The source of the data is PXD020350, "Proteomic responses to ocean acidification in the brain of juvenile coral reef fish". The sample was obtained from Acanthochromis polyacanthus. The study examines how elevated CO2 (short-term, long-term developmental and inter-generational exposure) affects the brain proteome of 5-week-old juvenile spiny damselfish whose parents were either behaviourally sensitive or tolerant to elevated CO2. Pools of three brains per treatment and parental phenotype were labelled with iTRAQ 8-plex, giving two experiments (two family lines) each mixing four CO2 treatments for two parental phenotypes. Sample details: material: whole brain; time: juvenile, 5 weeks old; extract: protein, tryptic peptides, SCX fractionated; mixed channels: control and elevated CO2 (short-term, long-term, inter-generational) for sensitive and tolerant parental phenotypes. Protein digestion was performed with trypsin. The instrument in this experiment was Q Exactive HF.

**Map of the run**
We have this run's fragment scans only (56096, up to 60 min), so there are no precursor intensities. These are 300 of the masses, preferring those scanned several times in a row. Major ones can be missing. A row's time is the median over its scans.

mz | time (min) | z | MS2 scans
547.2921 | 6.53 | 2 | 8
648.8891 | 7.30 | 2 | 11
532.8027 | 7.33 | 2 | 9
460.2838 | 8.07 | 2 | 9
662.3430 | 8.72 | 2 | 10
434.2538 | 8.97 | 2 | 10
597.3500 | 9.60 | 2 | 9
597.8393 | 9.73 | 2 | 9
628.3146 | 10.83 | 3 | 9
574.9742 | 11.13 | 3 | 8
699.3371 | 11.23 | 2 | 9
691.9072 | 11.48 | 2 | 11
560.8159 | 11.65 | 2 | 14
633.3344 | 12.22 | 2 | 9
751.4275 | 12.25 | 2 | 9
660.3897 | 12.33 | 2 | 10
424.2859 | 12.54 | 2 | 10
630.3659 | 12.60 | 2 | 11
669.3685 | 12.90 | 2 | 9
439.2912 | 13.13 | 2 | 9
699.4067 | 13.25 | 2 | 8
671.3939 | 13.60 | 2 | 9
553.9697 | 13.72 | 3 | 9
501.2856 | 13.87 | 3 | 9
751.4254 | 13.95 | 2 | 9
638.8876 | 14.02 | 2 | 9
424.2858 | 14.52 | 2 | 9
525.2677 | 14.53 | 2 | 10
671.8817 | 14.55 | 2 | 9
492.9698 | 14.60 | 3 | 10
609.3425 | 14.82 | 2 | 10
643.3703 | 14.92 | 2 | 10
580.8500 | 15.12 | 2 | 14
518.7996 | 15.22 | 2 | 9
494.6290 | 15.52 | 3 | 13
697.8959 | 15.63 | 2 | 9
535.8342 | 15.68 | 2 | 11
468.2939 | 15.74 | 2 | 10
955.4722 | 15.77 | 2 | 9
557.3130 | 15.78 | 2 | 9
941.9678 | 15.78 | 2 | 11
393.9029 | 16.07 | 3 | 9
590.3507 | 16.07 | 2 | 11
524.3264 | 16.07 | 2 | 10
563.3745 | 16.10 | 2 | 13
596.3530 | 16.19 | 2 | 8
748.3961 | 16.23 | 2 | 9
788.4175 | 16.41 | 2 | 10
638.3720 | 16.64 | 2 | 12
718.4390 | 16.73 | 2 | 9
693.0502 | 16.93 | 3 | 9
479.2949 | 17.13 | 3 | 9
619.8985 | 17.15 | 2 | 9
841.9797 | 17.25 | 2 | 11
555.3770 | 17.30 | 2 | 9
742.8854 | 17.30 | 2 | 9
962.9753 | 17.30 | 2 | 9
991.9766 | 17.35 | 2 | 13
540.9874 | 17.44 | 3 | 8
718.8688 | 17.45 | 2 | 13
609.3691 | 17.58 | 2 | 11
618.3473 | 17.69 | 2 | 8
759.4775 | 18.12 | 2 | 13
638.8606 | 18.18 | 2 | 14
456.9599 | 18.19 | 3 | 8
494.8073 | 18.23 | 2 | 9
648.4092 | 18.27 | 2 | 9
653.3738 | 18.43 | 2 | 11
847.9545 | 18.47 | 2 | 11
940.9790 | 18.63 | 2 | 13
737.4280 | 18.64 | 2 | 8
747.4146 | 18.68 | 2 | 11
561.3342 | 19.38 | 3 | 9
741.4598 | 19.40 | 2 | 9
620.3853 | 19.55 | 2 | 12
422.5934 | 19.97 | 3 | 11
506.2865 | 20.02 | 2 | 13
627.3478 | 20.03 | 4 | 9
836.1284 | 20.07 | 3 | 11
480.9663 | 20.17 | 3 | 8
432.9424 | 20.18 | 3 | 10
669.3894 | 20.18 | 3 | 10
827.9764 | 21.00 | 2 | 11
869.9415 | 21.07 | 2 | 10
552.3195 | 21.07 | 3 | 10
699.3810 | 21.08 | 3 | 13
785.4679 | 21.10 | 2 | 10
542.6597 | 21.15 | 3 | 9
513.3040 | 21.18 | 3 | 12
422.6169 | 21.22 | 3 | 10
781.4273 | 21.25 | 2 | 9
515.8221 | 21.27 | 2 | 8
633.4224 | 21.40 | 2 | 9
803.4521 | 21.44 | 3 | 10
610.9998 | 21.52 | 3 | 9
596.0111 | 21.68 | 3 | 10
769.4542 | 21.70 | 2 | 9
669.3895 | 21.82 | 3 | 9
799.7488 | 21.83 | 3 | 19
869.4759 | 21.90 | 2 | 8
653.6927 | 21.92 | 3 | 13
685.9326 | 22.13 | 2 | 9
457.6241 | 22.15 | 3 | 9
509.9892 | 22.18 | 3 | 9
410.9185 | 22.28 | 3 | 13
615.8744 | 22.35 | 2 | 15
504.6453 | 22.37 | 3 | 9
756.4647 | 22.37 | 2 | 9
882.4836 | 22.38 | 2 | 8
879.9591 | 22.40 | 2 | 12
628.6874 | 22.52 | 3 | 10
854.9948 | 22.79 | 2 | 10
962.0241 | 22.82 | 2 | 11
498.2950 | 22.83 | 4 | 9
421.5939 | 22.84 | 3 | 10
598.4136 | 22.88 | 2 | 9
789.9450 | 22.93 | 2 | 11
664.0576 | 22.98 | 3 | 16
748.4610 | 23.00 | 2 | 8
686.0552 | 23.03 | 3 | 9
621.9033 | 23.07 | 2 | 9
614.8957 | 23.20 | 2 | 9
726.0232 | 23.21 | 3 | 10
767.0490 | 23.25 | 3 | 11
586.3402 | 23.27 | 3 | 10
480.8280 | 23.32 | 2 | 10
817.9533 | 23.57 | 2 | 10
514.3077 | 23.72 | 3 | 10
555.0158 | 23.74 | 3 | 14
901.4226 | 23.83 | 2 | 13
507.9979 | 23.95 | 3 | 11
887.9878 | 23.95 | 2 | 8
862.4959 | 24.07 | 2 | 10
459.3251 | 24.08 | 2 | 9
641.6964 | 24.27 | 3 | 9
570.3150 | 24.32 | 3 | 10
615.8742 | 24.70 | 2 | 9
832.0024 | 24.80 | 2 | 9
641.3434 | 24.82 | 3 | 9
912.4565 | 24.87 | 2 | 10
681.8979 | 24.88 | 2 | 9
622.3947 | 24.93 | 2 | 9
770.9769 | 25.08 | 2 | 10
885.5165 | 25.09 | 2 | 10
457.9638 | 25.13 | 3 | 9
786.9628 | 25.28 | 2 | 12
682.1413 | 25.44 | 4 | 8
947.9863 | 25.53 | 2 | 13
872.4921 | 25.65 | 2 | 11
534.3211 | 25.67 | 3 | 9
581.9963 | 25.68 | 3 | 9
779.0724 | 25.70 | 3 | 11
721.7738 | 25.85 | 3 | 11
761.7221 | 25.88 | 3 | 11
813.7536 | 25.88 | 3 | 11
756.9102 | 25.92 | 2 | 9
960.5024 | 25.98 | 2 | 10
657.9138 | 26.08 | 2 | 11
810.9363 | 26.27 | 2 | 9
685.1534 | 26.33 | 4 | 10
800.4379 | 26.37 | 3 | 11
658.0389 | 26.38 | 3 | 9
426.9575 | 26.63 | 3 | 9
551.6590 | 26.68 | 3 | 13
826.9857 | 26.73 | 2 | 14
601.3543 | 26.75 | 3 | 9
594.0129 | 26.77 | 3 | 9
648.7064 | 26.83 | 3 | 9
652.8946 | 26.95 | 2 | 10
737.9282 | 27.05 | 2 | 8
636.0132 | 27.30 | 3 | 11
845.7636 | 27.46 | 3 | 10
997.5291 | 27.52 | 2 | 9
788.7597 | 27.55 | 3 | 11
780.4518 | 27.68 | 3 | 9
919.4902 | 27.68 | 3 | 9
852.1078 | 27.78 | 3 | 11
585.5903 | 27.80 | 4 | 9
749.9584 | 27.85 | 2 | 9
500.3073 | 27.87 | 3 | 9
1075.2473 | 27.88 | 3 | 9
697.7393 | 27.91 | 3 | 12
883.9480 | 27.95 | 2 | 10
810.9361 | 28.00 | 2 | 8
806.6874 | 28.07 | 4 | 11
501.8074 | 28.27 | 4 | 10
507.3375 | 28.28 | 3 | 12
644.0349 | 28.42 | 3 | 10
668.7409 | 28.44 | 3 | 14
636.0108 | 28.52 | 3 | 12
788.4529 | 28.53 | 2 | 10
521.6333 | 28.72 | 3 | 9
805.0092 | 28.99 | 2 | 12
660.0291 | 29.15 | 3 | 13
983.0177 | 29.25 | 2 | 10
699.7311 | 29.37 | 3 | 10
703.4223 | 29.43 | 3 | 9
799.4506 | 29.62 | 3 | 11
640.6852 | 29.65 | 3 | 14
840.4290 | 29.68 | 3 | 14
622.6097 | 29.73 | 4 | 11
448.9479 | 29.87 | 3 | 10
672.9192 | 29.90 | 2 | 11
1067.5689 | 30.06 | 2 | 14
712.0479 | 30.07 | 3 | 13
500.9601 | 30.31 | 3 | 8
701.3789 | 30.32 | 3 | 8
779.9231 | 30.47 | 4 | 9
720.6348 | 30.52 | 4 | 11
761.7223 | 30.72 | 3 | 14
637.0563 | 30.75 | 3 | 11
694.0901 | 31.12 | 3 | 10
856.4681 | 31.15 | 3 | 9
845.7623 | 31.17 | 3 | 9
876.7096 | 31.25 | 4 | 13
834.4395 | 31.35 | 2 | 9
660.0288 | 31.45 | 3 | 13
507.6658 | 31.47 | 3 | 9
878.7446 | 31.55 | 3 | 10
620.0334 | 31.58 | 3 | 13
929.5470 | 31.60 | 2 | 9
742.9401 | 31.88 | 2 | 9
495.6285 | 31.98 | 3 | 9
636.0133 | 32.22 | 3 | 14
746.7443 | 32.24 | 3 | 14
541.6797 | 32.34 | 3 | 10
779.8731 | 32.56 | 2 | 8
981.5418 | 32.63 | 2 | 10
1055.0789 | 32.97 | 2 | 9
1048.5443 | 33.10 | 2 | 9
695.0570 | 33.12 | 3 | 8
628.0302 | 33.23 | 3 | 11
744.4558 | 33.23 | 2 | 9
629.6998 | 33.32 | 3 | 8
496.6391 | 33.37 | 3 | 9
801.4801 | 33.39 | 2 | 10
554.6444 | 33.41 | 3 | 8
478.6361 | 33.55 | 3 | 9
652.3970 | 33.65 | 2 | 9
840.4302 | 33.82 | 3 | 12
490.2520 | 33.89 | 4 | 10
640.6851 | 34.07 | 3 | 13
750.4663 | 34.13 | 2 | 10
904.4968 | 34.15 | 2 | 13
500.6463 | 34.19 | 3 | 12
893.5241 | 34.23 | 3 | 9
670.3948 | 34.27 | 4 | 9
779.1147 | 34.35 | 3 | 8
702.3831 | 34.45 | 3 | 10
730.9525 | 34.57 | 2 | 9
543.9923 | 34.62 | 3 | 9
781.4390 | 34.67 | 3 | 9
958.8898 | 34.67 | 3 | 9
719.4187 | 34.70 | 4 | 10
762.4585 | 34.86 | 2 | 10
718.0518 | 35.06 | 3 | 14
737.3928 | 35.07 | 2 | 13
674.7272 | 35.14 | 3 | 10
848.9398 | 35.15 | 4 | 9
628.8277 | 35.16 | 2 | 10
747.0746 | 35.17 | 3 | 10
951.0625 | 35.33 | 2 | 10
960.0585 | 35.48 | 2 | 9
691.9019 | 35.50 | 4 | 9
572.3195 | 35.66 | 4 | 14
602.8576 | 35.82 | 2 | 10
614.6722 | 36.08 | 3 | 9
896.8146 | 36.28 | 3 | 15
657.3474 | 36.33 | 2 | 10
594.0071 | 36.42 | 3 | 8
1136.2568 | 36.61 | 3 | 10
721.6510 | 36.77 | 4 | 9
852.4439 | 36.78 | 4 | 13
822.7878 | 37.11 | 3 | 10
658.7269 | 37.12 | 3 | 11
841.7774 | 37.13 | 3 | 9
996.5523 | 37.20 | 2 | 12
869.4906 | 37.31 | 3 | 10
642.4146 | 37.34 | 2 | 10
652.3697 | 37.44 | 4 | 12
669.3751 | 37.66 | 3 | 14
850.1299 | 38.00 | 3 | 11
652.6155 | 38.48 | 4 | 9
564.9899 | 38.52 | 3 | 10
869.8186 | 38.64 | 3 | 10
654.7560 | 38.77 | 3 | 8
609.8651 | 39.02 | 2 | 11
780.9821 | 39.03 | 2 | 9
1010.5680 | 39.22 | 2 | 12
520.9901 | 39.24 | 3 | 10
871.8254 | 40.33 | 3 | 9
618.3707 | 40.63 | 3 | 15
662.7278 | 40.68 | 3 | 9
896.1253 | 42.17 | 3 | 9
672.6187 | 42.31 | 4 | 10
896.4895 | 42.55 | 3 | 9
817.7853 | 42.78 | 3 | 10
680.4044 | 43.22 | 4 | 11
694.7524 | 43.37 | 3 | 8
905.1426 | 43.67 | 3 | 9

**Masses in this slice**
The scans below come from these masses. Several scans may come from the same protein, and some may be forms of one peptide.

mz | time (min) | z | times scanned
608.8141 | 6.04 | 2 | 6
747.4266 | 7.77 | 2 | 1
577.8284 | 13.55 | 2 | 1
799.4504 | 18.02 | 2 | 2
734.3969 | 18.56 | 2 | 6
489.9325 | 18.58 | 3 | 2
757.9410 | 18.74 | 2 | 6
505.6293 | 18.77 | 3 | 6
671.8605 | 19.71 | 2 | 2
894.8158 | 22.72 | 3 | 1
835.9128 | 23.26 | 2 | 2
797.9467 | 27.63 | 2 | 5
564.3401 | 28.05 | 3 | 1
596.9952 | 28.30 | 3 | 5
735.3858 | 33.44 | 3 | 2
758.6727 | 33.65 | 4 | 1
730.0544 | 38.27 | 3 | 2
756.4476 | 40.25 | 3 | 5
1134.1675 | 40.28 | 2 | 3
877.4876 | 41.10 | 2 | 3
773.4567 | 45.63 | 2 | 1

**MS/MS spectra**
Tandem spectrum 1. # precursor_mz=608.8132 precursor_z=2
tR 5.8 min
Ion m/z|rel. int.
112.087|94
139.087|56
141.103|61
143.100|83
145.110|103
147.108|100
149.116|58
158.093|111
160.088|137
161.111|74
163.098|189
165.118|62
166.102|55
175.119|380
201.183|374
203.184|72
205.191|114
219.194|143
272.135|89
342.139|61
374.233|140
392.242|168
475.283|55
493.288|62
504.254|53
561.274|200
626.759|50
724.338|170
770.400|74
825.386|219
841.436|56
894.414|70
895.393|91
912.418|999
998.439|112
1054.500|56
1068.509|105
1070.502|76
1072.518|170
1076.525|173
Assigned peaks: {"175.119": "y1+ +R", "504.254": "y5+", "561.274": "y6+ +G", "724.338": "y7+ +Y", "825.386": "y8+ +T", "392.242": "b1+ +[+304.2054]-S", "493.288": "b2+ +T", "770.400": "b5+ +YGG", "841.436": "b6+ +A", "158.093": "y1-NH3+", "272.135": "y2-NH3+", "475.283": "b2-H2O+", "112.087": "R-NH3 immonium"}
Top hit: [+304.2054]-STYGGASNR
P(correct): 0.99
Protein: Keratin 8 (A0A3Q1GSQ6) (or a close relative)

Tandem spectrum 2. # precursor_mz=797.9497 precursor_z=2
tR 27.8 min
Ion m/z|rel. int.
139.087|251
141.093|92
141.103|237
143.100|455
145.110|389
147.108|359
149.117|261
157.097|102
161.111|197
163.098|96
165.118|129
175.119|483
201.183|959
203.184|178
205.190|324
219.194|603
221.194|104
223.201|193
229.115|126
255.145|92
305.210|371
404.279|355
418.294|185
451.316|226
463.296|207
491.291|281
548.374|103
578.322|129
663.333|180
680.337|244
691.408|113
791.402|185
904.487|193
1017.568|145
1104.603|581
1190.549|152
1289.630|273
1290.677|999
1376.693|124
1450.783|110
Assigned peaks: {"175.119": "y1+ +R", "663.333": "y6+", "791.402": "y7+ +Q", "904.487": "y8+ +L", "1017.568": "y9+ +L", "1104.603": "y10+ +S", "491.291": "b1+ +[+304.2054]-W", "578.322": "b2+ +S", "691.408": "b3+ +L", "463.296": "a1+", "305.210": "tag ion"}
Top hit: [+304.2054]-WSLLQGQTTTR
P(correct): 0.90
Protein: Keratin 8 (A0A3Q1GSQ6) (or a close relative)

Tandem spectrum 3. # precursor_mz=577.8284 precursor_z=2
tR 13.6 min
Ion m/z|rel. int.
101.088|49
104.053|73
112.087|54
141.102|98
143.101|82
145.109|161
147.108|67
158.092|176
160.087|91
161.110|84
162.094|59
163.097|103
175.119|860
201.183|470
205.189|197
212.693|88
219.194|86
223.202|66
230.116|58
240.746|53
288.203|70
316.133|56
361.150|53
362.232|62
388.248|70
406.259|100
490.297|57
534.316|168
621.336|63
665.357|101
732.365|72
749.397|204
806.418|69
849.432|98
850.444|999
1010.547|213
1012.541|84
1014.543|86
Assigned peaks: {"175.119": "y1+ +R", "288.203": "y2+ +I", "490.297": "y4+ +TT", "621.336": "y5+ +M", "749.397": "y6+ +Q", "406.259": "b1+ +[+304.2054]-T", "534.316": "b2+ +Q", "665.357": "b3+ +M", "158.092": "y1-NH3+", "732.365": "y6-NH3+", "849.432": "b5-H2O+", "361.150": "int QMT", "104.053": "M immonium", "112.087": "R-NH3 immonium"}
Top hit: [+304.2054]-TQMTTIR
P(correct): 0.99
Protein: Keratin 8 (A0A3Q1GSQ6) (or a close relative)

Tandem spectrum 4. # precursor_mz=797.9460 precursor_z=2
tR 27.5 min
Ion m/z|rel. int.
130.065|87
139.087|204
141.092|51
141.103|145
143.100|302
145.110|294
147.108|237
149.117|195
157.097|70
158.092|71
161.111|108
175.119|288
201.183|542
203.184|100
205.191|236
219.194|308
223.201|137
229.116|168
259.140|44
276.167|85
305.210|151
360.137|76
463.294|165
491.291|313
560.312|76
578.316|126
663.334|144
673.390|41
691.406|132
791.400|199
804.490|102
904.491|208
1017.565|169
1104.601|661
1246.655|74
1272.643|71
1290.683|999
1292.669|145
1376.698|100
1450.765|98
Same precursor as scan 2 and at about the same time. Recurring here: scan 2's b2+, b3+, y1+, y6+, y7+, y8+, y9+ and y10+.
Assigned peaks: {"175.119": "y1+ +R", "276.167": "y2+ +T", "663.334": "y6+", "791.400": "y7+ +Q", "904.491": "y8+ +L", "1017.565": "y9+ +L", "1104.601": "y10+ +S", "491.291": "b1+ +[+304.2054]-W", "578.316": "b2+ +S", "691.406": "b3+ +L", "804.490": "b4+ +L", "158.092": "y1-NH3+", "259.140": "y2-NH3+", "560.312": "b2-H2O+", "673.390": "b3-H2O+", "463.294": "a1+", "305.210": "tag ion"}
Top hit: [+304.2054]-WSLLQGQTTTR
P(correct): 0.99
Protein: Keratin 8 (A0A3Q1GSQ6) (or a close relative)

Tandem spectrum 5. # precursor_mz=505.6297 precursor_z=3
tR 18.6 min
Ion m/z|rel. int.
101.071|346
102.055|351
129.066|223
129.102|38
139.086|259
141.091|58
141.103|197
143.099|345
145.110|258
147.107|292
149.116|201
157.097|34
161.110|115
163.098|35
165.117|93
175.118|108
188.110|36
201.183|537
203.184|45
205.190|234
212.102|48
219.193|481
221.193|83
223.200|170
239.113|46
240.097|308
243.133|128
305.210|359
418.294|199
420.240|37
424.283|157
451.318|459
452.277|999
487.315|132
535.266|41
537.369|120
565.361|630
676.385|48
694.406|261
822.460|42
Assigned peaks: {"451.318": "y1+ +K[+304.2054]", "452.277": "b1+ +[+304.2054]-F", "565.361": "b2+ +L", "694.406": "b3+ +E", "822.460": "b4+ +Q", "676.385": "b3-H2O+", "424.283": "a1+", "537.369": "a2+", "101.071": "Q immonium", "102.055": "E immonium", "305.210": "tag ion"}
Top hit: [+304.2054]-FLEQQNK[+304.2054]
P(correct): 0.99
Protein: Keratin 8 (A0A3Q1GSQ6) (or a close relative)

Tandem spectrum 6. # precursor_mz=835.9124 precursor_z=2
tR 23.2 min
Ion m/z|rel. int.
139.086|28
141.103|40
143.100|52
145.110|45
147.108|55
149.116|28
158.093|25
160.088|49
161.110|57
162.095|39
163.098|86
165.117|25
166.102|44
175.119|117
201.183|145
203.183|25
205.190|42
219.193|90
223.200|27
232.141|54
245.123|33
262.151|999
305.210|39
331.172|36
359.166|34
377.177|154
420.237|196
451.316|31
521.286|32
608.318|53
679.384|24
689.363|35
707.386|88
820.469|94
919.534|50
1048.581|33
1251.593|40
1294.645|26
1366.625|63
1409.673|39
Assigned peaks: {"175.119": "y1+ +R", "262.151": "y2+ +S", "1251.593": "y11+", "420.237": "b1+ +[+304.2054]-D", "521.286": "b2+ +T", "608.318": "b3+ +S", "707.386": "b4+ +V", "1409.673": "b10+", "158.093": "y1-NH3+", "245.123": "y2-NH3+", "359.166": "y3-NH3+", "305.210": "tag ion"}
Top hit: [+304.2054]-DTSVVVQM[+15.9949]DNSR
P(correct): 0.75
Runners-up: [+304.2054]-DTSVVVQM[+15.9949]NDSR, probability 0.10
Protein: a variant or close relative of Keratin 8 (A0A3Q1GSQ6), if the peptide is right

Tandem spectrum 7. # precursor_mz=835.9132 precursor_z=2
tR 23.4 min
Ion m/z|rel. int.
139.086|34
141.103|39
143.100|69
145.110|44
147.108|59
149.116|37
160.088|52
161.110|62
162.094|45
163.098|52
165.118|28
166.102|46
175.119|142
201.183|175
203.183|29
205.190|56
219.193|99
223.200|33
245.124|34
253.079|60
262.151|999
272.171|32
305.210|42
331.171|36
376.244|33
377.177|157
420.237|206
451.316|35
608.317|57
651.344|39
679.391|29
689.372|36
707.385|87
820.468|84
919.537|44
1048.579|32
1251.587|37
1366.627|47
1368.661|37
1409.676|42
Assigned peaks: {"175.119": "y1+ +R", "262.151": "y2+ +S", "1251.587": "y11+", "420.237": "b1+ +[+304.2054]-D", "608.317": "b3+ +TS", "707.385": "b4+ +V", "1409.676": "b10+", "245.124": "y2-NH3+", "689.372": "b4-H2O+", "679.391": "a4+", "305.210": "tag ion"}
Top hit: [+304.2054]-DTSVVVQM[+15.9949]DNSR
P(correct): 0.55
Runners-up: [+304.2054]-DTSVVVQM[+15.9949]NDSR, probability 0.35
Protein: a variant or close relative of Keratin 8 (A0A3Q1GSQ6), if the peptide is right

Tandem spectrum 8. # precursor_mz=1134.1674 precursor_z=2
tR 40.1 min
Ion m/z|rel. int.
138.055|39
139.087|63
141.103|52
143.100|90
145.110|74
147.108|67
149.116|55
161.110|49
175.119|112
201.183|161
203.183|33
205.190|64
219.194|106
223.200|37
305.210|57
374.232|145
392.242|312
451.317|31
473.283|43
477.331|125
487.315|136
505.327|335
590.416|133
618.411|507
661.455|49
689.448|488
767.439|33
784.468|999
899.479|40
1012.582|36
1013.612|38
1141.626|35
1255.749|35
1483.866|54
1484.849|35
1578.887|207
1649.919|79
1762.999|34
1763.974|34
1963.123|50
Assigned peaks: {"175.119": "y1+ +R", "473.283": "y4+ +QAV", "784.468": "y7+ +PTI", "899.479": "y8+ +D", "1012.582": "y9+ +I", "1141.626": "y10+ +E", "1578.887": "y14+", "1649.919": "y15+ +A", "1762.999": "y16+ +L", "392.242": "b1+ +[+304.2054]-S", "505.327": "b2+ +L", "618.411": "b3+ +L", "689.448": "b4+ +A", "1013.612": "b7+ +PLN", "1255.749": "b9+ +LE", "1483.866": "b11+ +ID", "767.439": "y7-NH3+", "487.315": "b2-H2O+", "477.331": "a2+", "590.416": "a3+", "661.455": "a4+", "305.210": "tag ion"}
Top hit: [+304.2054]-SLLAPLNLEIDPTIQAVR
P(correct): 0.99
Protein: Keratin 8 (A0A3Q1GSQ6) (or a close relative)

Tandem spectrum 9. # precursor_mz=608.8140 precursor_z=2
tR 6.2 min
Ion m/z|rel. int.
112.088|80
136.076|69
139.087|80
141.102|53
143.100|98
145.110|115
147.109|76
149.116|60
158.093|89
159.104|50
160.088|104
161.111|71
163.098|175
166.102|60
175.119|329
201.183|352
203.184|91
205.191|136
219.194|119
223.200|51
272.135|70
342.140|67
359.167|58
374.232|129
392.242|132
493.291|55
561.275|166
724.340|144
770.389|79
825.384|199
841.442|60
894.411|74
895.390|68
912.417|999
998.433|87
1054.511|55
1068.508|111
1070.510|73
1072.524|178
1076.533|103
Same precursor as scan 1 and at about the same time. Recurring here: that scan's b1+, b2+, b5+, b6+, y1+, y6+, y7+ and y8+.
Assigned peaks: {"175.119": "y1+ +R", "561.275": "y6+", "724.340": "y7+ +Y", "825.384": "y8+ +T", "392.242": "b1+ +[+304.2054]-S", "493.291": "b2+ +T", "770.389": "b5+ +YGG", "841.442": "b6+ +A", "158.093": "y1-NH3+", "272.135": "y2-NH3+", "359.167": "y3-NH3+", "112.088": "R-NH3 immonium", "136.076": "Y immonium"}
Top hit: [+304.2054]-STYGGASNR
P(correct): 0.99
Protein: Keratin 8 (A0A3Q1GSQ6) (or a close relative)

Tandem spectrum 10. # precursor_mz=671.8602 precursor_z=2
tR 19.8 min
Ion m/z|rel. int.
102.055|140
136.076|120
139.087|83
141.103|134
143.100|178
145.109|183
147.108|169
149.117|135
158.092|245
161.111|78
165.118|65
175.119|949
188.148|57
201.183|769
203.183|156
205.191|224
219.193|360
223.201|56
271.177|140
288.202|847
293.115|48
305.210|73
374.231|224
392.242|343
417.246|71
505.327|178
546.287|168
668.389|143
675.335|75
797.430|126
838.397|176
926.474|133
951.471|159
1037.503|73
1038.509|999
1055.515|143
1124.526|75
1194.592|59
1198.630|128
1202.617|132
Assigned peaks: {"175.119": "y1+ +R", "288.202": "y2+ +L", "417.246": "y3+ +E", "546.287": "y4+ +E", "675.335": "y5+ +E", "838.397": "y6+ +Y", "951.471": "y7+ +I", "392.242": "b1+ +[+304.2054]-S", "505.327": "b2+ +I", "668.389": "b3+ +Y", "797.430": "b4+ +E", "926.474": "b5+ +E", "1055.515": "b6+ +E", "158.092": "y1-NH3+", "271.177": "y2-NH3+", "1037.503": "b6-H2O+", "293.115": "int YE", "102.055": "E immonium", "136.076": "Y immonium", "305.210": "tag ion"}
Top hit: [+304.2054]-SIYEEELR
P(correct): 0.99
Protein: Keratin 8 (A0A3Q1GSQ6) (or a close relative)

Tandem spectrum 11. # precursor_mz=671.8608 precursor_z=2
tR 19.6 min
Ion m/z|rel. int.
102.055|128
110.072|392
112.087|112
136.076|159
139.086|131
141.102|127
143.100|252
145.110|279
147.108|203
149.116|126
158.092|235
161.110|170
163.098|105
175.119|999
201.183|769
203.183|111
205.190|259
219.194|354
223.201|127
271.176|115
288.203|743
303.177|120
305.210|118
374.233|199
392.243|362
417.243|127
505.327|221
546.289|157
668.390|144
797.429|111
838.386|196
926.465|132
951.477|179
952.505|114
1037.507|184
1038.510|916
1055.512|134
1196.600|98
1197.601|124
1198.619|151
The same precursor as scan 10 and at about the same time. Recurring here: scan 10's b5+, b6+, y1+, y2+, y3+, y4+, y6+ and y7+.
Assigned peaks: {"175.119": "y1+ +R", "288.203": "y2+ +L", "417.243": "y3+ +E", "546.289": "y4+ +E", "838.386": "y6+ +YE", "951.477": "y7+ +I", "392.243": "b1+ +[+304.2054]-S", "505.327": "b2+ +I", "668.390": "b3+ +Y", "797.429": "b4+ +E", "926.465": "b5+ +E", "1055.512": "b6+ +E", "158.092": "y1-NH3+", "271.176": "y2-NH3+", "1037.507": "b6-H2O+", "102.055": "E immonium", "112.087": "R-NH3 immonium", "136.076": "Y immonium", "305.210": "tag ion"}
Top hit: [+304.2054]-SIYEEELR
P(correct): 0.99
Protein: Keratin 8 (A0A3Q1GSQ6) (or a close relative)

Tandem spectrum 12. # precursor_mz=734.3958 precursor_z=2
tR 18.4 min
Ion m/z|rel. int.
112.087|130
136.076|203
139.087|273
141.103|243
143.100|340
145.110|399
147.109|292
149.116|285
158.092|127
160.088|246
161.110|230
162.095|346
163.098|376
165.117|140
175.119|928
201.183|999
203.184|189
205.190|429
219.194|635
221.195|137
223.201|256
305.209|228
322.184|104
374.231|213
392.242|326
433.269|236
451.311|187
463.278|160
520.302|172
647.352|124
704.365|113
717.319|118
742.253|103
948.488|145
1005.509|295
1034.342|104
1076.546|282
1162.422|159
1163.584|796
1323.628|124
Assigned peaks: {"175.119": "y1+ +R", "647.352": "y6+", "704.365": "y7+ +G", "948.488": "y9+ +PF", "1005.509": "y10+ +G", "1076.546": "y11+ +A", "392.242": "b1+ +[+304.2054]-S", "463.278": "b2+ +A", "520.302": "b3+ +G", "158.092": "y1-NH3+", "112.087": "R-NH3 immonium"}
Top hit: [+304.2054]-SAGPFGGISSQR
P(correct): 0.99
Protein: Keratin 8 (A0A3Q1GSQ6) (or a close relative)

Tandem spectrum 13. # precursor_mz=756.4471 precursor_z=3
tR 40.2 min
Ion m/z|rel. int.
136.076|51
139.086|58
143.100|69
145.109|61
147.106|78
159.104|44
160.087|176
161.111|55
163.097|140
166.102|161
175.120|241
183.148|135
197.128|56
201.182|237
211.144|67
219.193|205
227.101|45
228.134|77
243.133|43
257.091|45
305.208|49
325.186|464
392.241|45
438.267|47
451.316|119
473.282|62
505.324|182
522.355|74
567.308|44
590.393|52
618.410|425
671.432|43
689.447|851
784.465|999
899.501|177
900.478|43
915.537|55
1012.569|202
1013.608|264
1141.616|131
Same neutral mass as scan 8, at another charge and at about the same time. Shared peaks include scan 8's b2+, b3+, b4+, y1+, y4+, y7+, y9+ and y10+.
Assigned peaks: {"175.120": "y1+ +R", "473.282": "y4+ +QAV", "784.465": "y7+ +PTI", "899.501": "y8+ +D", "1012.569": "y9+ +I", "1141.616": "y10+ +E", "392.241": "b1+ +[+304.2054]-S", "505.324": "b2+ +L", "618.410": "b3+ +L", "689.447": "b4+ +A", "671.432": "b4-H2O+", "183.148": "int PL-CO", "211.144": "int PL", "228.134": "int LN", "243.133": "int LE", "325.186": "int PLN", "438.267": "int PLNL", "567.308": "int PLNLE"}
Top hit: [+304.2054]-SLLAPLNLEIDPTIQAVR
P(correct): 0.99
Protein: Keratin 8 (A0A3Q1GSQ6) (or a close relative)

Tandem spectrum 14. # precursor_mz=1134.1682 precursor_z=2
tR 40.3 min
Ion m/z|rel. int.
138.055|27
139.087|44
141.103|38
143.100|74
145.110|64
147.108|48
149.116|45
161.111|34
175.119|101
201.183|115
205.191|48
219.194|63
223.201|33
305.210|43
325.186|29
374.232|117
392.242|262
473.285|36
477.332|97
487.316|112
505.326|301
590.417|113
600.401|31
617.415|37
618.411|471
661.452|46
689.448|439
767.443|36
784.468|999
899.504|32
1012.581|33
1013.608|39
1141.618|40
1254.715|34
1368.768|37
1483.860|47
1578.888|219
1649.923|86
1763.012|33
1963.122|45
The same precursor as scan 8 and at about the same time. Shared peaks include scan 8's y1+, y4+, y7+, y9+, y10+, y14+, y15+ and y16+.
Assigned peaks: {"175.119": "y1+ +R", "473.285": "y4+ +QAV", "784.468": "y7+ +PTI", "899.504": "y8+ +D", "1012.581": "y9+ +I", "1141.618": "y10+ +E", "1254.715": "y11+ +L", "1368.768": "y12+ +N", "1578.888": "y14+ +PL", "1649.923": "y15+ +A", "1763.012": "y16+ +L", "392.242": "b1+ +[+304.2054]-S", "505.326": "b2+ +L", "618.411": "b3+ +L", "689.448": "b4+ +A", "1483.860": "b11+", "767.443": "y7-NH3+", "487.316": "b2-H2O+", "600.401": "b3-H2O+", "477.332": "a2+", "590.417": "a3+", "661.452": "a4+", "325.186": "int PLN"}
Top hit: [+304.2054]-SLLAPLNLEIDPTIQAVR
P(correct): 0.99
Protein: Keratin 8 (A0A3Q1GSQ6) (or a close relative)

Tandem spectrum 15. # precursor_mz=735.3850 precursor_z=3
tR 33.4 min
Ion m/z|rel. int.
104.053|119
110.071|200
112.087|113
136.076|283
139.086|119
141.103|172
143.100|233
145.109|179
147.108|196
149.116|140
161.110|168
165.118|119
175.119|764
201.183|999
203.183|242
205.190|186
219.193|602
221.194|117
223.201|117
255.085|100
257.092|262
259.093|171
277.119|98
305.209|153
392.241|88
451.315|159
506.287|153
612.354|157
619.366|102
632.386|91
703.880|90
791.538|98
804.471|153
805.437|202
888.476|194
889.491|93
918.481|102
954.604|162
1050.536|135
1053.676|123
Assigned peaks: {"175.119": "y1+ +R", "392.241": "b1+ +[+304.2054]-S", "506.287": "b2+ +N", "619.366": "b3+ +I", "805.437": "b5+ +DA", "612.354": "y5-NH3+", "888.476": "b6-CH4SO+", "104.053": "M immonium", "112.087": "R-NH3 immonium", "136.076": "Y immonium", "305.209": "tag ion"}
Top hit: [+304.2054]-SNIDAM[+15.9949]FEAYIANLRR
P(correct): 0.90
Protein: Keratin 8 (A0A3Q1GSQ6) (or a close relative)

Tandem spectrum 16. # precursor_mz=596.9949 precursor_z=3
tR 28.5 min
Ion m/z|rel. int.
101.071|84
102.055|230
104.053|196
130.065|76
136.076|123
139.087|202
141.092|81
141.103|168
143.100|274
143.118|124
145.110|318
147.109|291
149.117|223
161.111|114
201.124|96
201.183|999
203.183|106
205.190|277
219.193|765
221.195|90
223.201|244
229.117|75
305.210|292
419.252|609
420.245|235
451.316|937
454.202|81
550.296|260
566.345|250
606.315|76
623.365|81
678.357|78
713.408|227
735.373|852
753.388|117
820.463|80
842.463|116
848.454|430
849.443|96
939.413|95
Assigned peaks: {"451.316": "y1+ +K[+304.2054]", "713.408": "y3+ +DF", "842.463": "y4+ +E", "419.252": "b1+ +[+304.2054]-N", "550.296": "b2+ +M", "678.357": "b3+ +Q", "735.373": "b4+ +G", "848.454": "b5+ +L", "820.463": "a5+", "101.071": "Q immonium", "102.055": "E immonium", "104.053": "M immonium", "305.210": "tag ion"}
Top hit: [+304.2054]-NMQGLVEDFK[+304.2054]
P(correct): 0.95
Protein: Keratin 8 (A0A3Q1GSQ6) (or a close relative)

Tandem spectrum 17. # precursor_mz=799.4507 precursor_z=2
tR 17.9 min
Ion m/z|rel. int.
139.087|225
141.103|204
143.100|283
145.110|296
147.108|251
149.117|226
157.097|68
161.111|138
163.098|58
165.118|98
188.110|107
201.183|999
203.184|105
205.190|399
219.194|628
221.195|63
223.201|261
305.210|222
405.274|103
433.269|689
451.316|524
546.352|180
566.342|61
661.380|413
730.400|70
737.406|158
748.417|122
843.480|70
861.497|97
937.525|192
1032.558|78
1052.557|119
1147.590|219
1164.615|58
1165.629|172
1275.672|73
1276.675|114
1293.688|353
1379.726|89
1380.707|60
Assigned peaks: {"451.316": "y1+ +K[+304.2054]", "566.342": "y2+ +D", "737.406": "y4+ +GN", "937.525": "y6+ +SL", "1052.557": "y7+ +D", "1165.629": "y8+ +L", "433.269": "b1+ +[+304.2054]-Q", "546.352": "b2+ +L", "661.380": "b3+ +D", "748.417": "b4+ +S", "861.497": "b5+ +L", "1032.558": "b7+ +GN", "1147.590": "b8+ +D", "730.400": "b4-H2O+", "843.480": "b5-H2O+", "405.274": "a1+", "305.210": "tag ion"}
Top hit: [+304.2054]-QLDSLGNDK[+304.2054]
P(correct): 0.99
Protein: Keratin 8 (A0A3Q1GSQ6) (or a close relative)

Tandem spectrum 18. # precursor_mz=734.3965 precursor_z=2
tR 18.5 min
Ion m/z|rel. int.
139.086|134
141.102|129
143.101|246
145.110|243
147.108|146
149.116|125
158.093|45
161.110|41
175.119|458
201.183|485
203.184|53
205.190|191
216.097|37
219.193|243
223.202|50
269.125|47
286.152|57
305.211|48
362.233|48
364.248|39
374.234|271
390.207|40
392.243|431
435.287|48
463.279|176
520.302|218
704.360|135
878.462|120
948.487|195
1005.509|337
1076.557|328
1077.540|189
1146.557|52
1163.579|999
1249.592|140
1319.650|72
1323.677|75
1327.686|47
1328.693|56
The same precursor as scan 12 and at about the same time. The peaks in common include scan 12's b1+, b2+, b3+, y1+, y7+, y9+, y10+ and y11+.
Assigned peaks: {"175.119": "y1+ +R", "390.207": "y3+ +SQ", "704.360": "y7+", "948.487": "y9+ +PF", "1005.509": "y10+ +G", "1076.557": "y11+ +A", "392.243": "b1+ +[+304.2054]-S", "463.279": "b2+ +A", "520.302": "b3+ +G", "878.462": "b7+", "158.093": "y1-NH3+", "286.152": "y2-NH3+", "364.248": "a1+", "435.287": "a2+", "305.211": "tag ion"}
Top hit: [+304.2054]-SAGPFGGISSQR
P(correct): 0.99
Protein: Keratin 8 (A0A3Q1GSQ6) (or a close relative)

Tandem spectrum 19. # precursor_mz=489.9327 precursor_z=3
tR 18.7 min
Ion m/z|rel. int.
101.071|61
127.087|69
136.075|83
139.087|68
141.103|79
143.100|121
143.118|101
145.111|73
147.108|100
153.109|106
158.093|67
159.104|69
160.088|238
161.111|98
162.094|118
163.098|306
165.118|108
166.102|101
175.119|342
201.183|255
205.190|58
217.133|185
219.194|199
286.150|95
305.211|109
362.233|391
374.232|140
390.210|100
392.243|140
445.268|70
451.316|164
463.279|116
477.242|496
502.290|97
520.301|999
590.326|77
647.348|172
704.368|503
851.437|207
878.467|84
Same neutral mass as scan 12, in a different charge state and at about the same time. Recurring here: scan 12's b1+, b2+, b3+, y1+, y6+ and y7+.
Assigned peaks: {"175.119": "y1+ +R", "390.210": "y3+ +SQ", "477.242": "y4+ +S", "590.326": "y5+ +I", "647.348": "y6+ +G", "704.368": "y7+ +G", "851.437": "y8+ +F", "392.243": "b1+ +[+304.2054]-S", "463.279": "b2+ +A", "520.301": "b3+ +G", "878.467": "b7+", "158.093": "y1-NH3+", "286.150": "y2-NH3+", "445.268": "b2-H2O+", "502.290": "b3-H2O+", "101.071": "Q immonium", "305.211": "tag ion"}
Top hit: [+304.2054]-SAGPFGGISSQR
P(correct): 0.99
Protein: Keratin 8 (A0A3Q1GSQ6) (or a close relative)

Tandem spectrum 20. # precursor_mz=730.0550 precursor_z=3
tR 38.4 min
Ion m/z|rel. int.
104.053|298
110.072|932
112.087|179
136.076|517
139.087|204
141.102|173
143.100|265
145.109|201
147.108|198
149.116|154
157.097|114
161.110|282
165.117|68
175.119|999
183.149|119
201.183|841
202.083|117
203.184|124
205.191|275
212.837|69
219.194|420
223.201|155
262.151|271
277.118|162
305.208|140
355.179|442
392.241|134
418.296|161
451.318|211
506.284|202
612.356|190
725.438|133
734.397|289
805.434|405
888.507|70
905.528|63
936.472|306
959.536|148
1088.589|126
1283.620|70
Against scan 15, this peptide measures about 15.99 Da lighter. Recurring here: that scan's b1+, b2+, b5+ and y1+.
Assigned peaks: {"175.119": "y1+ +R", "905.528": "y7+", "392.241": "b1+ +[+304.2054]-S", "506.284": "b2+ +N", "734.397": "b4+ +ID", "805.434": "b5+ +A", "936.472": "b6+ +M", "1283.620": "b9+ +FEA", "612.356": "y5-NH3+", "725.438": "y6-NH3+", "888.507": "y7-NH3+", "959.536": "y8-NH3+", "1088.589": "y9-NH3+", "104.053": "M immonium", "112.087": "R-NH3 immonium", "136.076": "Y immonium"}
Top hit: [+304.2054]-SNIDAMFEAYIANLRR
P(correct): 0.90
Protein: Keratin 8 (A0A3Q1GSQ6) (or a close relative)

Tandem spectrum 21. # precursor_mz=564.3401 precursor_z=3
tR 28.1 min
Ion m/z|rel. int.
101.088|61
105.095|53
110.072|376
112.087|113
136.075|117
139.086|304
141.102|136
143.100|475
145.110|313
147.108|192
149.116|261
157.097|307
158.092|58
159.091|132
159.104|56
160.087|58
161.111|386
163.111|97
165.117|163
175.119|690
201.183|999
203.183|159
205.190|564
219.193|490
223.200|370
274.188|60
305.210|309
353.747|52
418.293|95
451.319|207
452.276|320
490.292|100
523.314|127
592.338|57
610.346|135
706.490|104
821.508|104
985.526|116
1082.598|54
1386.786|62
Assigned peaks: {"175.119": "y1+ +R", "274.188": "y2+ +V", "706.490": "y3+ +K[+304.2054]", "353.747": "y3++", "821.508": "y4+ +D", "452.276": "b1+ +[+304.2054]-F", "523.314": "b2+ +A", "610.346": "b3+ +S", "985.526": "b6+ +FID", "158.092": "y1-NH3+", "592.338": "b3-H2O+", "112.087": "R-NH3 immonium", "305.210": "tag ion"}
Top hit: [+304.2054]-FASFIDK[+304.2054]VR
P(correct): 0.99
Protein: Keratin 8 (A0A3Q1GSQ6) (or a close relative)

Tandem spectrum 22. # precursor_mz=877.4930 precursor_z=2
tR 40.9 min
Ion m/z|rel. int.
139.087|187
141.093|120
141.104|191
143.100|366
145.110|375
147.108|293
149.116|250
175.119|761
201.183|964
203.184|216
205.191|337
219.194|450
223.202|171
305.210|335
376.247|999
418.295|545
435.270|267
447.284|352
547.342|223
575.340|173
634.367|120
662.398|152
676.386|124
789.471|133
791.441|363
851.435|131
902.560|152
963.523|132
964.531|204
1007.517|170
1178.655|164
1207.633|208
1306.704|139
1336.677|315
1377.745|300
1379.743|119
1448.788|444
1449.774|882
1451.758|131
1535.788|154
Assigned peaks: {"175.119": "y1+ +R", "435.270": "y3+ +FL", "662.398": "y5+ +IN", "791.441": "y6+ +E", "1007.517": "y8+ +TD", "1207.633": "y10+ +SL", "1336.677": "y11+ +E", "418.295": "b1+ +[+304.2054]-L", "547.342": "b2+ +E", "634.367": "b3+ +S", "963.523": "b6+ +LTD"}
Top hit: [+304.2054]-LESLTDEINFLR
P(correct): 0.90
Protein: Keratin 8 (A0A3Q1GSQ6) (or a close relative)
Probable co-eluting peptide: [+304.2054]-AAQTLLWTELFR, 2+, precursor 877.00. Ions: b2+ 447.284, b6+ 902.560, y7+ 964.531, y9+ 1178.655, y11+ 1377.745

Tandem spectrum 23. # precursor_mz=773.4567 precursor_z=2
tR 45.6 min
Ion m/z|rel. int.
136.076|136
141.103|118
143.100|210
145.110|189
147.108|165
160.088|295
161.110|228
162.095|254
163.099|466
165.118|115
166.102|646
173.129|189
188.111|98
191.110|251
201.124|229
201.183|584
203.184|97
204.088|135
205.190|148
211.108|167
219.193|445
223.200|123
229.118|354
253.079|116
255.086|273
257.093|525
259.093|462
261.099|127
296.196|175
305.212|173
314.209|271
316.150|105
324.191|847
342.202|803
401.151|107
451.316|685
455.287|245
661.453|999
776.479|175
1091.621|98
Assigned peaks: {"451.316": "y1+ +K[+304.2054]", "661.453": "y3+ +PL", "776.479": "y4+ +D", "1091.621": "y7+ +SDL", "229.118": "b2+ +[+42.0106]-VS", "342.202": "b3+ +I", "455.287": "b4+ +I", "211.108": "b2-H2O+", "324.191": "b3-H2O+", "201.124": "a2+", "314.209": "a3+", "316.150": "int ISD", "305.212": "tag ion"}
Top hit: [+42.0106]-VSIISDLDPLK[+304.2054]
P(correct): 0.99
Protein: Cugbp, Elav-like family member 2 (A0A3Q1G8H1)

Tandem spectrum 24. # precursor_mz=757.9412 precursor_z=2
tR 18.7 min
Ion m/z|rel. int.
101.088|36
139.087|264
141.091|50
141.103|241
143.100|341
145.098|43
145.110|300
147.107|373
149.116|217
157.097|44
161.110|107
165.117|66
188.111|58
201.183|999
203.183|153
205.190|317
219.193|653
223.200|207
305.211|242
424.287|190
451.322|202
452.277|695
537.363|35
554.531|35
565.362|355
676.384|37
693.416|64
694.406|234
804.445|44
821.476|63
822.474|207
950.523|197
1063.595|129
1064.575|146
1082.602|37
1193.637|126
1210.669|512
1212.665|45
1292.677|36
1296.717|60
Same neutral mass as scan 5, in a different charge state and at about the same time. Shared peaks include that scan's b1+, b2+, b3+, b4+ and y1+.
Assigned peaks: {"451.322": "y1+ +K[+304.2054]", "693.416": "y3+ +QN", "821.476": "y4+ +Q", "1063.595": "y6+ +LE", "452.277": "b1+ +[+304.2054]-F", "565.362": "b2+ +L", "694.406": "b3+ +E", "822.474": "b4+ +Q", "950.523": "b5+ +Q", "1064.575": "b6+ +N", "676.384": "b3-H2O+", "804.445": "b4-H2O+", "424.287": "a1+", "537.363": "a2+", "305.211": "tag ion"}
Top hit: [+304.2054]-FLEQQNK[+304.2054]
P(correct): 0.99
Protein: Keratin 8 (A0A3Q1GSQ6) (or a close relative)

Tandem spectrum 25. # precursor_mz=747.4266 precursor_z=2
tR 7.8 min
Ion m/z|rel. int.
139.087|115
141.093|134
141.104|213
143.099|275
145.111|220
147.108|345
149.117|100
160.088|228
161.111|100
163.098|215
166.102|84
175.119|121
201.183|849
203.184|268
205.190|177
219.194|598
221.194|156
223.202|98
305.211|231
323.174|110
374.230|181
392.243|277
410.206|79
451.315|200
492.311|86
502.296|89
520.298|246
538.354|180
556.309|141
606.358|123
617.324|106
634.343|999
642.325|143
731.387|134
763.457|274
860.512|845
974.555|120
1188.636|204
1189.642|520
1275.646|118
Assigned peaks: {"451.315": "y1+ +K[+304.2054]", "538.354": "y2+ +S", "763.457": "y4+ +PQ", "860.512": "y5+ +P", "974.555": "y6+ +N", "392.243": "b1+ +[+304.2054]-S", "520.298": "b2+ +Q", "634.343": "b3+ +N", "731.387": "b4+ +P", "502.296": "b2-H2O+", "617.324": "b3-NH3+", "492.311": "a2+", "606.358": "a3+", "305.211": "tag ion"}
Top hit: [+304.2054]-SQNPPQSK[+304.2054]
P(correct): 0.99
Protein: Cugbp, Elav-like family member 2 (A0A3Q1G8H1)

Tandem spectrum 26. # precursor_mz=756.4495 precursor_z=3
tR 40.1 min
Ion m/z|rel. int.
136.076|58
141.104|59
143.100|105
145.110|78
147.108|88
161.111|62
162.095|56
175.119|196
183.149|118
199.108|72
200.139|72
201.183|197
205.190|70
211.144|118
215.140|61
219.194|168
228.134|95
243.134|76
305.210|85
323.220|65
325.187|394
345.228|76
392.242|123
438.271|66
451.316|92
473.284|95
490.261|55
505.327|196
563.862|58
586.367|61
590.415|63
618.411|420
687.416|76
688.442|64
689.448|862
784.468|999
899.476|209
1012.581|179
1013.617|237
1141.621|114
The same neutral mass as scan 14, at another charge and at about the same time. Recurring here: scan 14's b2+, b3+, b4+, y1+, y4+, y7+, y9+ and y10+.
Assigned peaks: {"175.119": "y1+ +R", "345.228": "y3+ +AV", "473.284": "y4+ +Q", "586.367": "y5+ +I", "687.416": "y6+ +T", "784.468": "y7+ +P", "1012.581": "y9+ +ID", "1141.621": "y10+ +E", "392.242": "b1+ +[+304.2054]-S", "505.327": "b2+ +L", "618.411": "b3+ +L", "689.448": "b4+ +A", "1013.617": "b7+ +PLN", "590.415": "a3+", "183.149": "int PL-CO", "199.108": "int PT", "200.139": "int LN-CO", "211.144": "int PL", "215.140": "int TI", "228.134": "int LN", "243.134": "int LE", "325.187": "int PLN", "438.271": "int PLNL"}
Top hit: [+304.2054]-SLLAPLNLEIDPTIQAVR
P(correct): 0.99
Protein: Keratin 8 (A0A3Q1GSQ6) (or a close relative)

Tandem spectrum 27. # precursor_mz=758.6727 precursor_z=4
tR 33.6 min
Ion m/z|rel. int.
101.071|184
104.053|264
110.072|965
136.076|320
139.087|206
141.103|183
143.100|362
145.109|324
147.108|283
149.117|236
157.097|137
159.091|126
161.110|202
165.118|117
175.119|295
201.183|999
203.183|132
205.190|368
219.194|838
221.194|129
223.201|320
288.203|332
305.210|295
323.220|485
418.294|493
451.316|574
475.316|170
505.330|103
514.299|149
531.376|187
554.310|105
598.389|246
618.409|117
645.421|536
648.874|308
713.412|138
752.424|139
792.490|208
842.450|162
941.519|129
Assigned peaks: {"451.316": "y1+ +K[+304.2054]", "598.389": "y2+ +F", "713.412": "y3+ +D", "842.450": "y4+ +E", "941.519": "y5+ +V", "648.874": "b6++", "554.310": "b9+++ +LHN", "101.071": "Q immonium", "104.053": "M immonium", "110.072": "H immonium", "305.210": "tag ion"}
Top hit: [+304.2054]-MK[+304.2054]LEADLHNMQGLVEDFK[+304.2054] selected as M+1
P(correct): 0.85
Protein: Keratin 8 (A0A3Q1GSQ6) (or a close relative)

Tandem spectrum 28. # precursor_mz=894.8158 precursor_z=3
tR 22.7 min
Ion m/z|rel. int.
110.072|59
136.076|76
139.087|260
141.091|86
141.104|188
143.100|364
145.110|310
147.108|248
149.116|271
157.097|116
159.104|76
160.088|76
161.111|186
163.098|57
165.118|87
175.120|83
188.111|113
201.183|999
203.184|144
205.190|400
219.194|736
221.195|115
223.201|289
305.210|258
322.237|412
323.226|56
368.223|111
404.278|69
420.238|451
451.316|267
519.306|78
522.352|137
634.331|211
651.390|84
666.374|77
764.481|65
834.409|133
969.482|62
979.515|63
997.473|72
Assigned peaks: {"451.316": "y1+ +K[+304.2054]", "522.352": "y2+ +A", "651.390": "y3+ +E", "764.481": "y4+ +L", "420.238": "b1+ +[+304.2054]-D", "519.306": "b2+ +V", "634.331": "b3+ +D", "834.409": "b5+ +EA", "997.473": "b6+ +Y", "969.482": "a6+", "136.076": "Y immonium", "305.210": "tag ion"}
Top hit: [+304.2054]-DVDEAYM[+15.9949]NK[+304.2054]VELEAK[+304.2054]
P(correct): 0.99
Protein: Keratin 8 (A0A3Q1GSQ6) (or a close relative)

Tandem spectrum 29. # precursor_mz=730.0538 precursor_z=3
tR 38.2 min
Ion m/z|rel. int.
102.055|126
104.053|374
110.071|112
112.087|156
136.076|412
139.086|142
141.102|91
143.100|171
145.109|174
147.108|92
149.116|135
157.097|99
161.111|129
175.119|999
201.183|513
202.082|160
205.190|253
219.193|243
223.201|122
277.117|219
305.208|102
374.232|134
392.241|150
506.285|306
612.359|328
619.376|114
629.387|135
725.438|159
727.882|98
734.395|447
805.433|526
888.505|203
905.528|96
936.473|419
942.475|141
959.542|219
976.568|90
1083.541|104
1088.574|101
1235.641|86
The same precursor as scan 20 and at about the same time. Recurring here: scan 20's b1+, b2+, b4+, b5+, b6+, y1+ and y7+.
Assigned peaks: {"175.119": "y1+ +R", "629.387": "y5+", "905.528": "y7+ +YI", "976.568": "y8+ +A", "727.882": "y12++", "392.241": "b1+ +[+304.2054]-S", "506.285": "b2+ +N", "619.376": "b3+ +I", "734.395": "b4+ +D", "805.433": "b5+ +A", "936.473": "b6+ +M", "1083.541": "b7+ +F", "612.359": "y5-NH3+", "725.438": "y6-NH3+", "888.505": "y7-NH3+", "959.542": "y8-NH3+", "1088.574": "y9-NH3+", "1235.641": "y10-NH3+", "277.117": "int FE", "102.055": "E immonium", "104.053": "M immonium", "112.087": "R-NH3 immonium", "136.076": "Y immonium"}
Top hit: [+304.2054]-SNIDAMFEAYIANLRR
P(correct): 0.99
Protein: Keratin 8 (A0A3Q1GSQ6) (or a close relative)

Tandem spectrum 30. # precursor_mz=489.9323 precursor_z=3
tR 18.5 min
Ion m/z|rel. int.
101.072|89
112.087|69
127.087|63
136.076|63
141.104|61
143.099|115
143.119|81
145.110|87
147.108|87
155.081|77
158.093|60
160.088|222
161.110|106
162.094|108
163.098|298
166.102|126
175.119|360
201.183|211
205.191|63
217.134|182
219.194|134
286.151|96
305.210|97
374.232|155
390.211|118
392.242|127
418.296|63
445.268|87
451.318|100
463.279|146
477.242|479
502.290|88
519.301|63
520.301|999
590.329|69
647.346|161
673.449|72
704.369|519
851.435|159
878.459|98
Same precursor as scan 19 and at about the same time. Recurring here: scan 19's b7+, y1+, y3+, y4+, y5+, y6+, y7+ and y8+.
Assigned peaks: {"175.119": "y1+ +R", "390.211": "y3+ +SQ", "477.242": "y4+ +S", "590.329": "y5+ +I", "647.346": "y6+ +G", "704.369": "y7+ +G", "851.435": "y8+ +F", "392.242": "b1+ +[+304.2054]-S", "463.279": "b2+ +A", "520.301": "b3+ +G", "878.459": "b7+", "158.093": "y1-NH3+", "286.151": "y2-NH3+", "445.268": "b2-H2O+", "502.290": "b3-H2O+", "127.087": "int GP-CO", "155.081": "int GP", "101.072": "Q immonium", "112.087": "R-NH3 immonium", "305.210": "tag ion"}
Top hit: [+304.2054]-SAGPFGGISSQR
P(correct): 0.99
Protein: Keratin 8 (A0A3Q1GSQ6) (or a close relative)

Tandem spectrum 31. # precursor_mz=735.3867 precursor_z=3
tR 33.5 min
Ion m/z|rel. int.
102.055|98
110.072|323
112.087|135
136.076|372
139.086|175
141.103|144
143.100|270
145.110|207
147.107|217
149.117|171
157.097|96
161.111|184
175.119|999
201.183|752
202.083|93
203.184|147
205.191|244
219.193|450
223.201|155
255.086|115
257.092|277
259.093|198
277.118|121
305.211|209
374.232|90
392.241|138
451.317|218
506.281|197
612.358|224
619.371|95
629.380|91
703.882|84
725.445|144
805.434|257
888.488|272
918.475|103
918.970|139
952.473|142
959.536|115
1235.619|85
The same precursor as scan 15 and at about the same time. The peaks in common include that scan's b1+, b2+, b3+, b5+ and y1+.
Assigned peaks: {"175.119": "y1+ +R", "629.380": "y5+", "392.241": "b1+ +[+304.2054]-S", "506.281": "b2+ +N", "619.371": "b3+ +I", "805.434": "b5+ +DA", "952.473": "b6+ +M[+15.9949]", "612.358": "y5-NH3+", "725.445": "y6-NH3+", "888.488": "y7-NH3+", "959.536": "y8-NH3+", "1235.619": "b9-CH4SO+", "102.055": "E immonium", "112.087": "R-NH3 immonium", "136.076": "Y immonium", "305.211": "tag ion"}
Top hit: [+304.2054]-SNIDAM[+15.9949]FEAYIANLRR
P(correct): 0.90
Protein: Keratin 8 (A0A3Q1GSQ6) (or a close relative)

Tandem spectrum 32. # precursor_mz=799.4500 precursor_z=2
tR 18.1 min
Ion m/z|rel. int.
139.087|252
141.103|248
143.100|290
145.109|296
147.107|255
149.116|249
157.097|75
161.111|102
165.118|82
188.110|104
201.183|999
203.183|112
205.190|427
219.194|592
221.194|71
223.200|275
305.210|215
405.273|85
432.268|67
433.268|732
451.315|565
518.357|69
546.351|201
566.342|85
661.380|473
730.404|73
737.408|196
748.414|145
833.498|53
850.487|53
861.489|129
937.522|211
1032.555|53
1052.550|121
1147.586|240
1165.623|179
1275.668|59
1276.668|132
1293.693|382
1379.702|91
The same precursor as scan 17 and at about the same time. The peaks in common include that scan's b7+, b8+, y1+, y2+, y4+, y6+, y7+ and y8+.
Assigned peaks: {"451.315": "y1+ +K[+304.2054]", "566.342": "y2+ +D", "737.408": "y4+ +GN", "850.487": "y5+ +L", "937.522": "y6+ +S", "1052.550": "y7+ +D", "1165.623": "y8+ +L", "433.268": "b1+ +[+304.2054]-Q", "546.351": "b2+ +L", "661.380": "b3+ +D", "748.414": "b4+ +S", "861.489": "b5+ +L", "1032.555": "b7+ +GN", "1147.586": "b8+ +D", "730.404": "b4-H2O+", "405.273": "a1+", "518.357": "a2+", "833.498": "a5+", "305.210": "tag ion"}
Top hit: [+304.2054]-QLDSLGNDK[+304.2054]
P(correct): 0.99
Protein: Keratin 8 (A0A3Q1GSQ6) (or a close relative)

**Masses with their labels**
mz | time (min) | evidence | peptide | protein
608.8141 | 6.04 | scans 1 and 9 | [+304.2054]-STYGGASNR | Keratin 8 (A0A3Q1GSQ6) (or a close relative)
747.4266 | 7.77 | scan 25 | [+304.2054]-SQNPPQSK[+304.2054] | Cugbp, Elav-like family member 2 (A0A3Q1G8H1)
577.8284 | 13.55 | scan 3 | [+304.2054]-TQMTTIR | Keratin 8 (A0A3Q1GSQ6) (or a close relative)
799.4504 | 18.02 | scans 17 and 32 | [+304.2054]-QLDSLGNDK[+304.2054] | Keratin 8 (A0A3Q1GSQ6) (or a close relative)
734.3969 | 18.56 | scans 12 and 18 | [+304.2054]-SAGPFGGISSQR | Keratin 8 (A0A3Q1GSQ6) (or a close relative)
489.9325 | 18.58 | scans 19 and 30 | [+304.2054]-SAGPFGGISSQR | Keratin 8 (A0A3Q1GSQ6) (or a close relative)
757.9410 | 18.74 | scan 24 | [+304.2054]-FLEQQNK[+304.2054] | Keratin 8 (A0A3Q1GSQ6) (or a close relative)
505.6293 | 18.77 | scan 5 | [+304.2054]-FLEQQNK[+304.2054] | Keratin 8 (A0A3Q1GSQ6) (or a close relative)
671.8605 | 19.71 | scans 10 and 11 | [+304.2054]-SIYEEELR | Keratin 8 (A0A3Q1GSQ6) (or a close relative)
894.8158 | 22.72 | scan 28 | [+304.2054]-DVDEAYM[+15.9949]NK[+304.2054]VELEAK[+304.2054] | Keratin 8 (A0A3Q1GSQ6) (or a close relative)
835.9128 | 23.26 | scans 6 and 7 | [+304.2054]-DTSVVVQM[+15.9949]DNSR (uncertain) | a variant or close relative of Keratin 8 (A0A3Q1GSQ6), if the peptide is right
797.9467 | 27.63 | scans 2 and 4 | [+304.2054]-WSLLQGQTTTR | Keratin 8 (A0A3Q1GSQ6) (or a close relative)
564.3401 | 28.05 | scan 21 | [+304.2054]-FASFIDK[+304.2054]VR | Keratin 8 (A0A3Q1GSQ6) (or a close relative)
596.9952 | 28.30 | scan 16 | [+304.2054]-NMQGLVEDFK[+304.2054] | Keratin 8 (A0A3Q1GSQ6) (or a close relative)
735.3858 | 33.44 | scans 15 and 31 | [+304.2054]-SNIDAM[+15.9949]FEAYIANLRR | Keratin 8 (A0A3Q1GSQ6) (or a close relative)
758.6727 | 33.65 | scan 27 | [+304.2054]-MK[+304.2054]LEADLHNMQGLVEDFK[+304.2054] selected as M+1 | Keratin 8 (A0A3Q1GSQ6) (or a close relative)
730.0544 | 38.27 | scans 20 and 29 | [+304.2054]-SNIDAMFEAYIANLRR | Keratin 8 (A0A3Q1GSQ6) (or a close relative)
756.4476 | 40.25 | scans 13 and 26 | [+304.2054]-SLLAPLNLEIDPTIQAVR | Keratin 8 (A0A3Q1GSQ6) (or a close relative)
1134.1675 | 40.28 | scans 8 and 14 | [+304.2054]-SLLAPLNLEIDPTIQAVR | Keratin 8 (A0A3Q1GSQ6) (or a close relative)
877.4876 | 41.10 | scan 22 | [+304.2054]-LESLTDEINFLR | Keratin 8 (A0A3Q1GSQ6) (or a close relative)
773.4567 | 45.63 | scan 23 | [+42.0106]-VSIISDLDPLK[+304.2054] | Cugbp, Elav-like family member 2 (A0A3Q1G8H1)

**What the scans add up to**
- Scans 1, 2, 3, 4, 5, 8, 9, 10, 11, 12, 13, 14, 15, 16, 17, 18, 19, 20, 21, 22, 24, 26, 27, 28, 29, 30, 31 and 32: 14 peptides of Keratin 8 (A0A3Q1GSQ6). These scans cover residues 5-11, 23-34, 40-48, 95-112, 126-141, 147-200 and 223-257 of its 525 residues. Scans 6 and 7 may belong here too.
- Scans 23 and 25: 2 peptides of Cugbp, Elav-like family member 2 (A0A3Q1G8H1). These scans cover residues 2-12 and 88-95 of its 520 residues.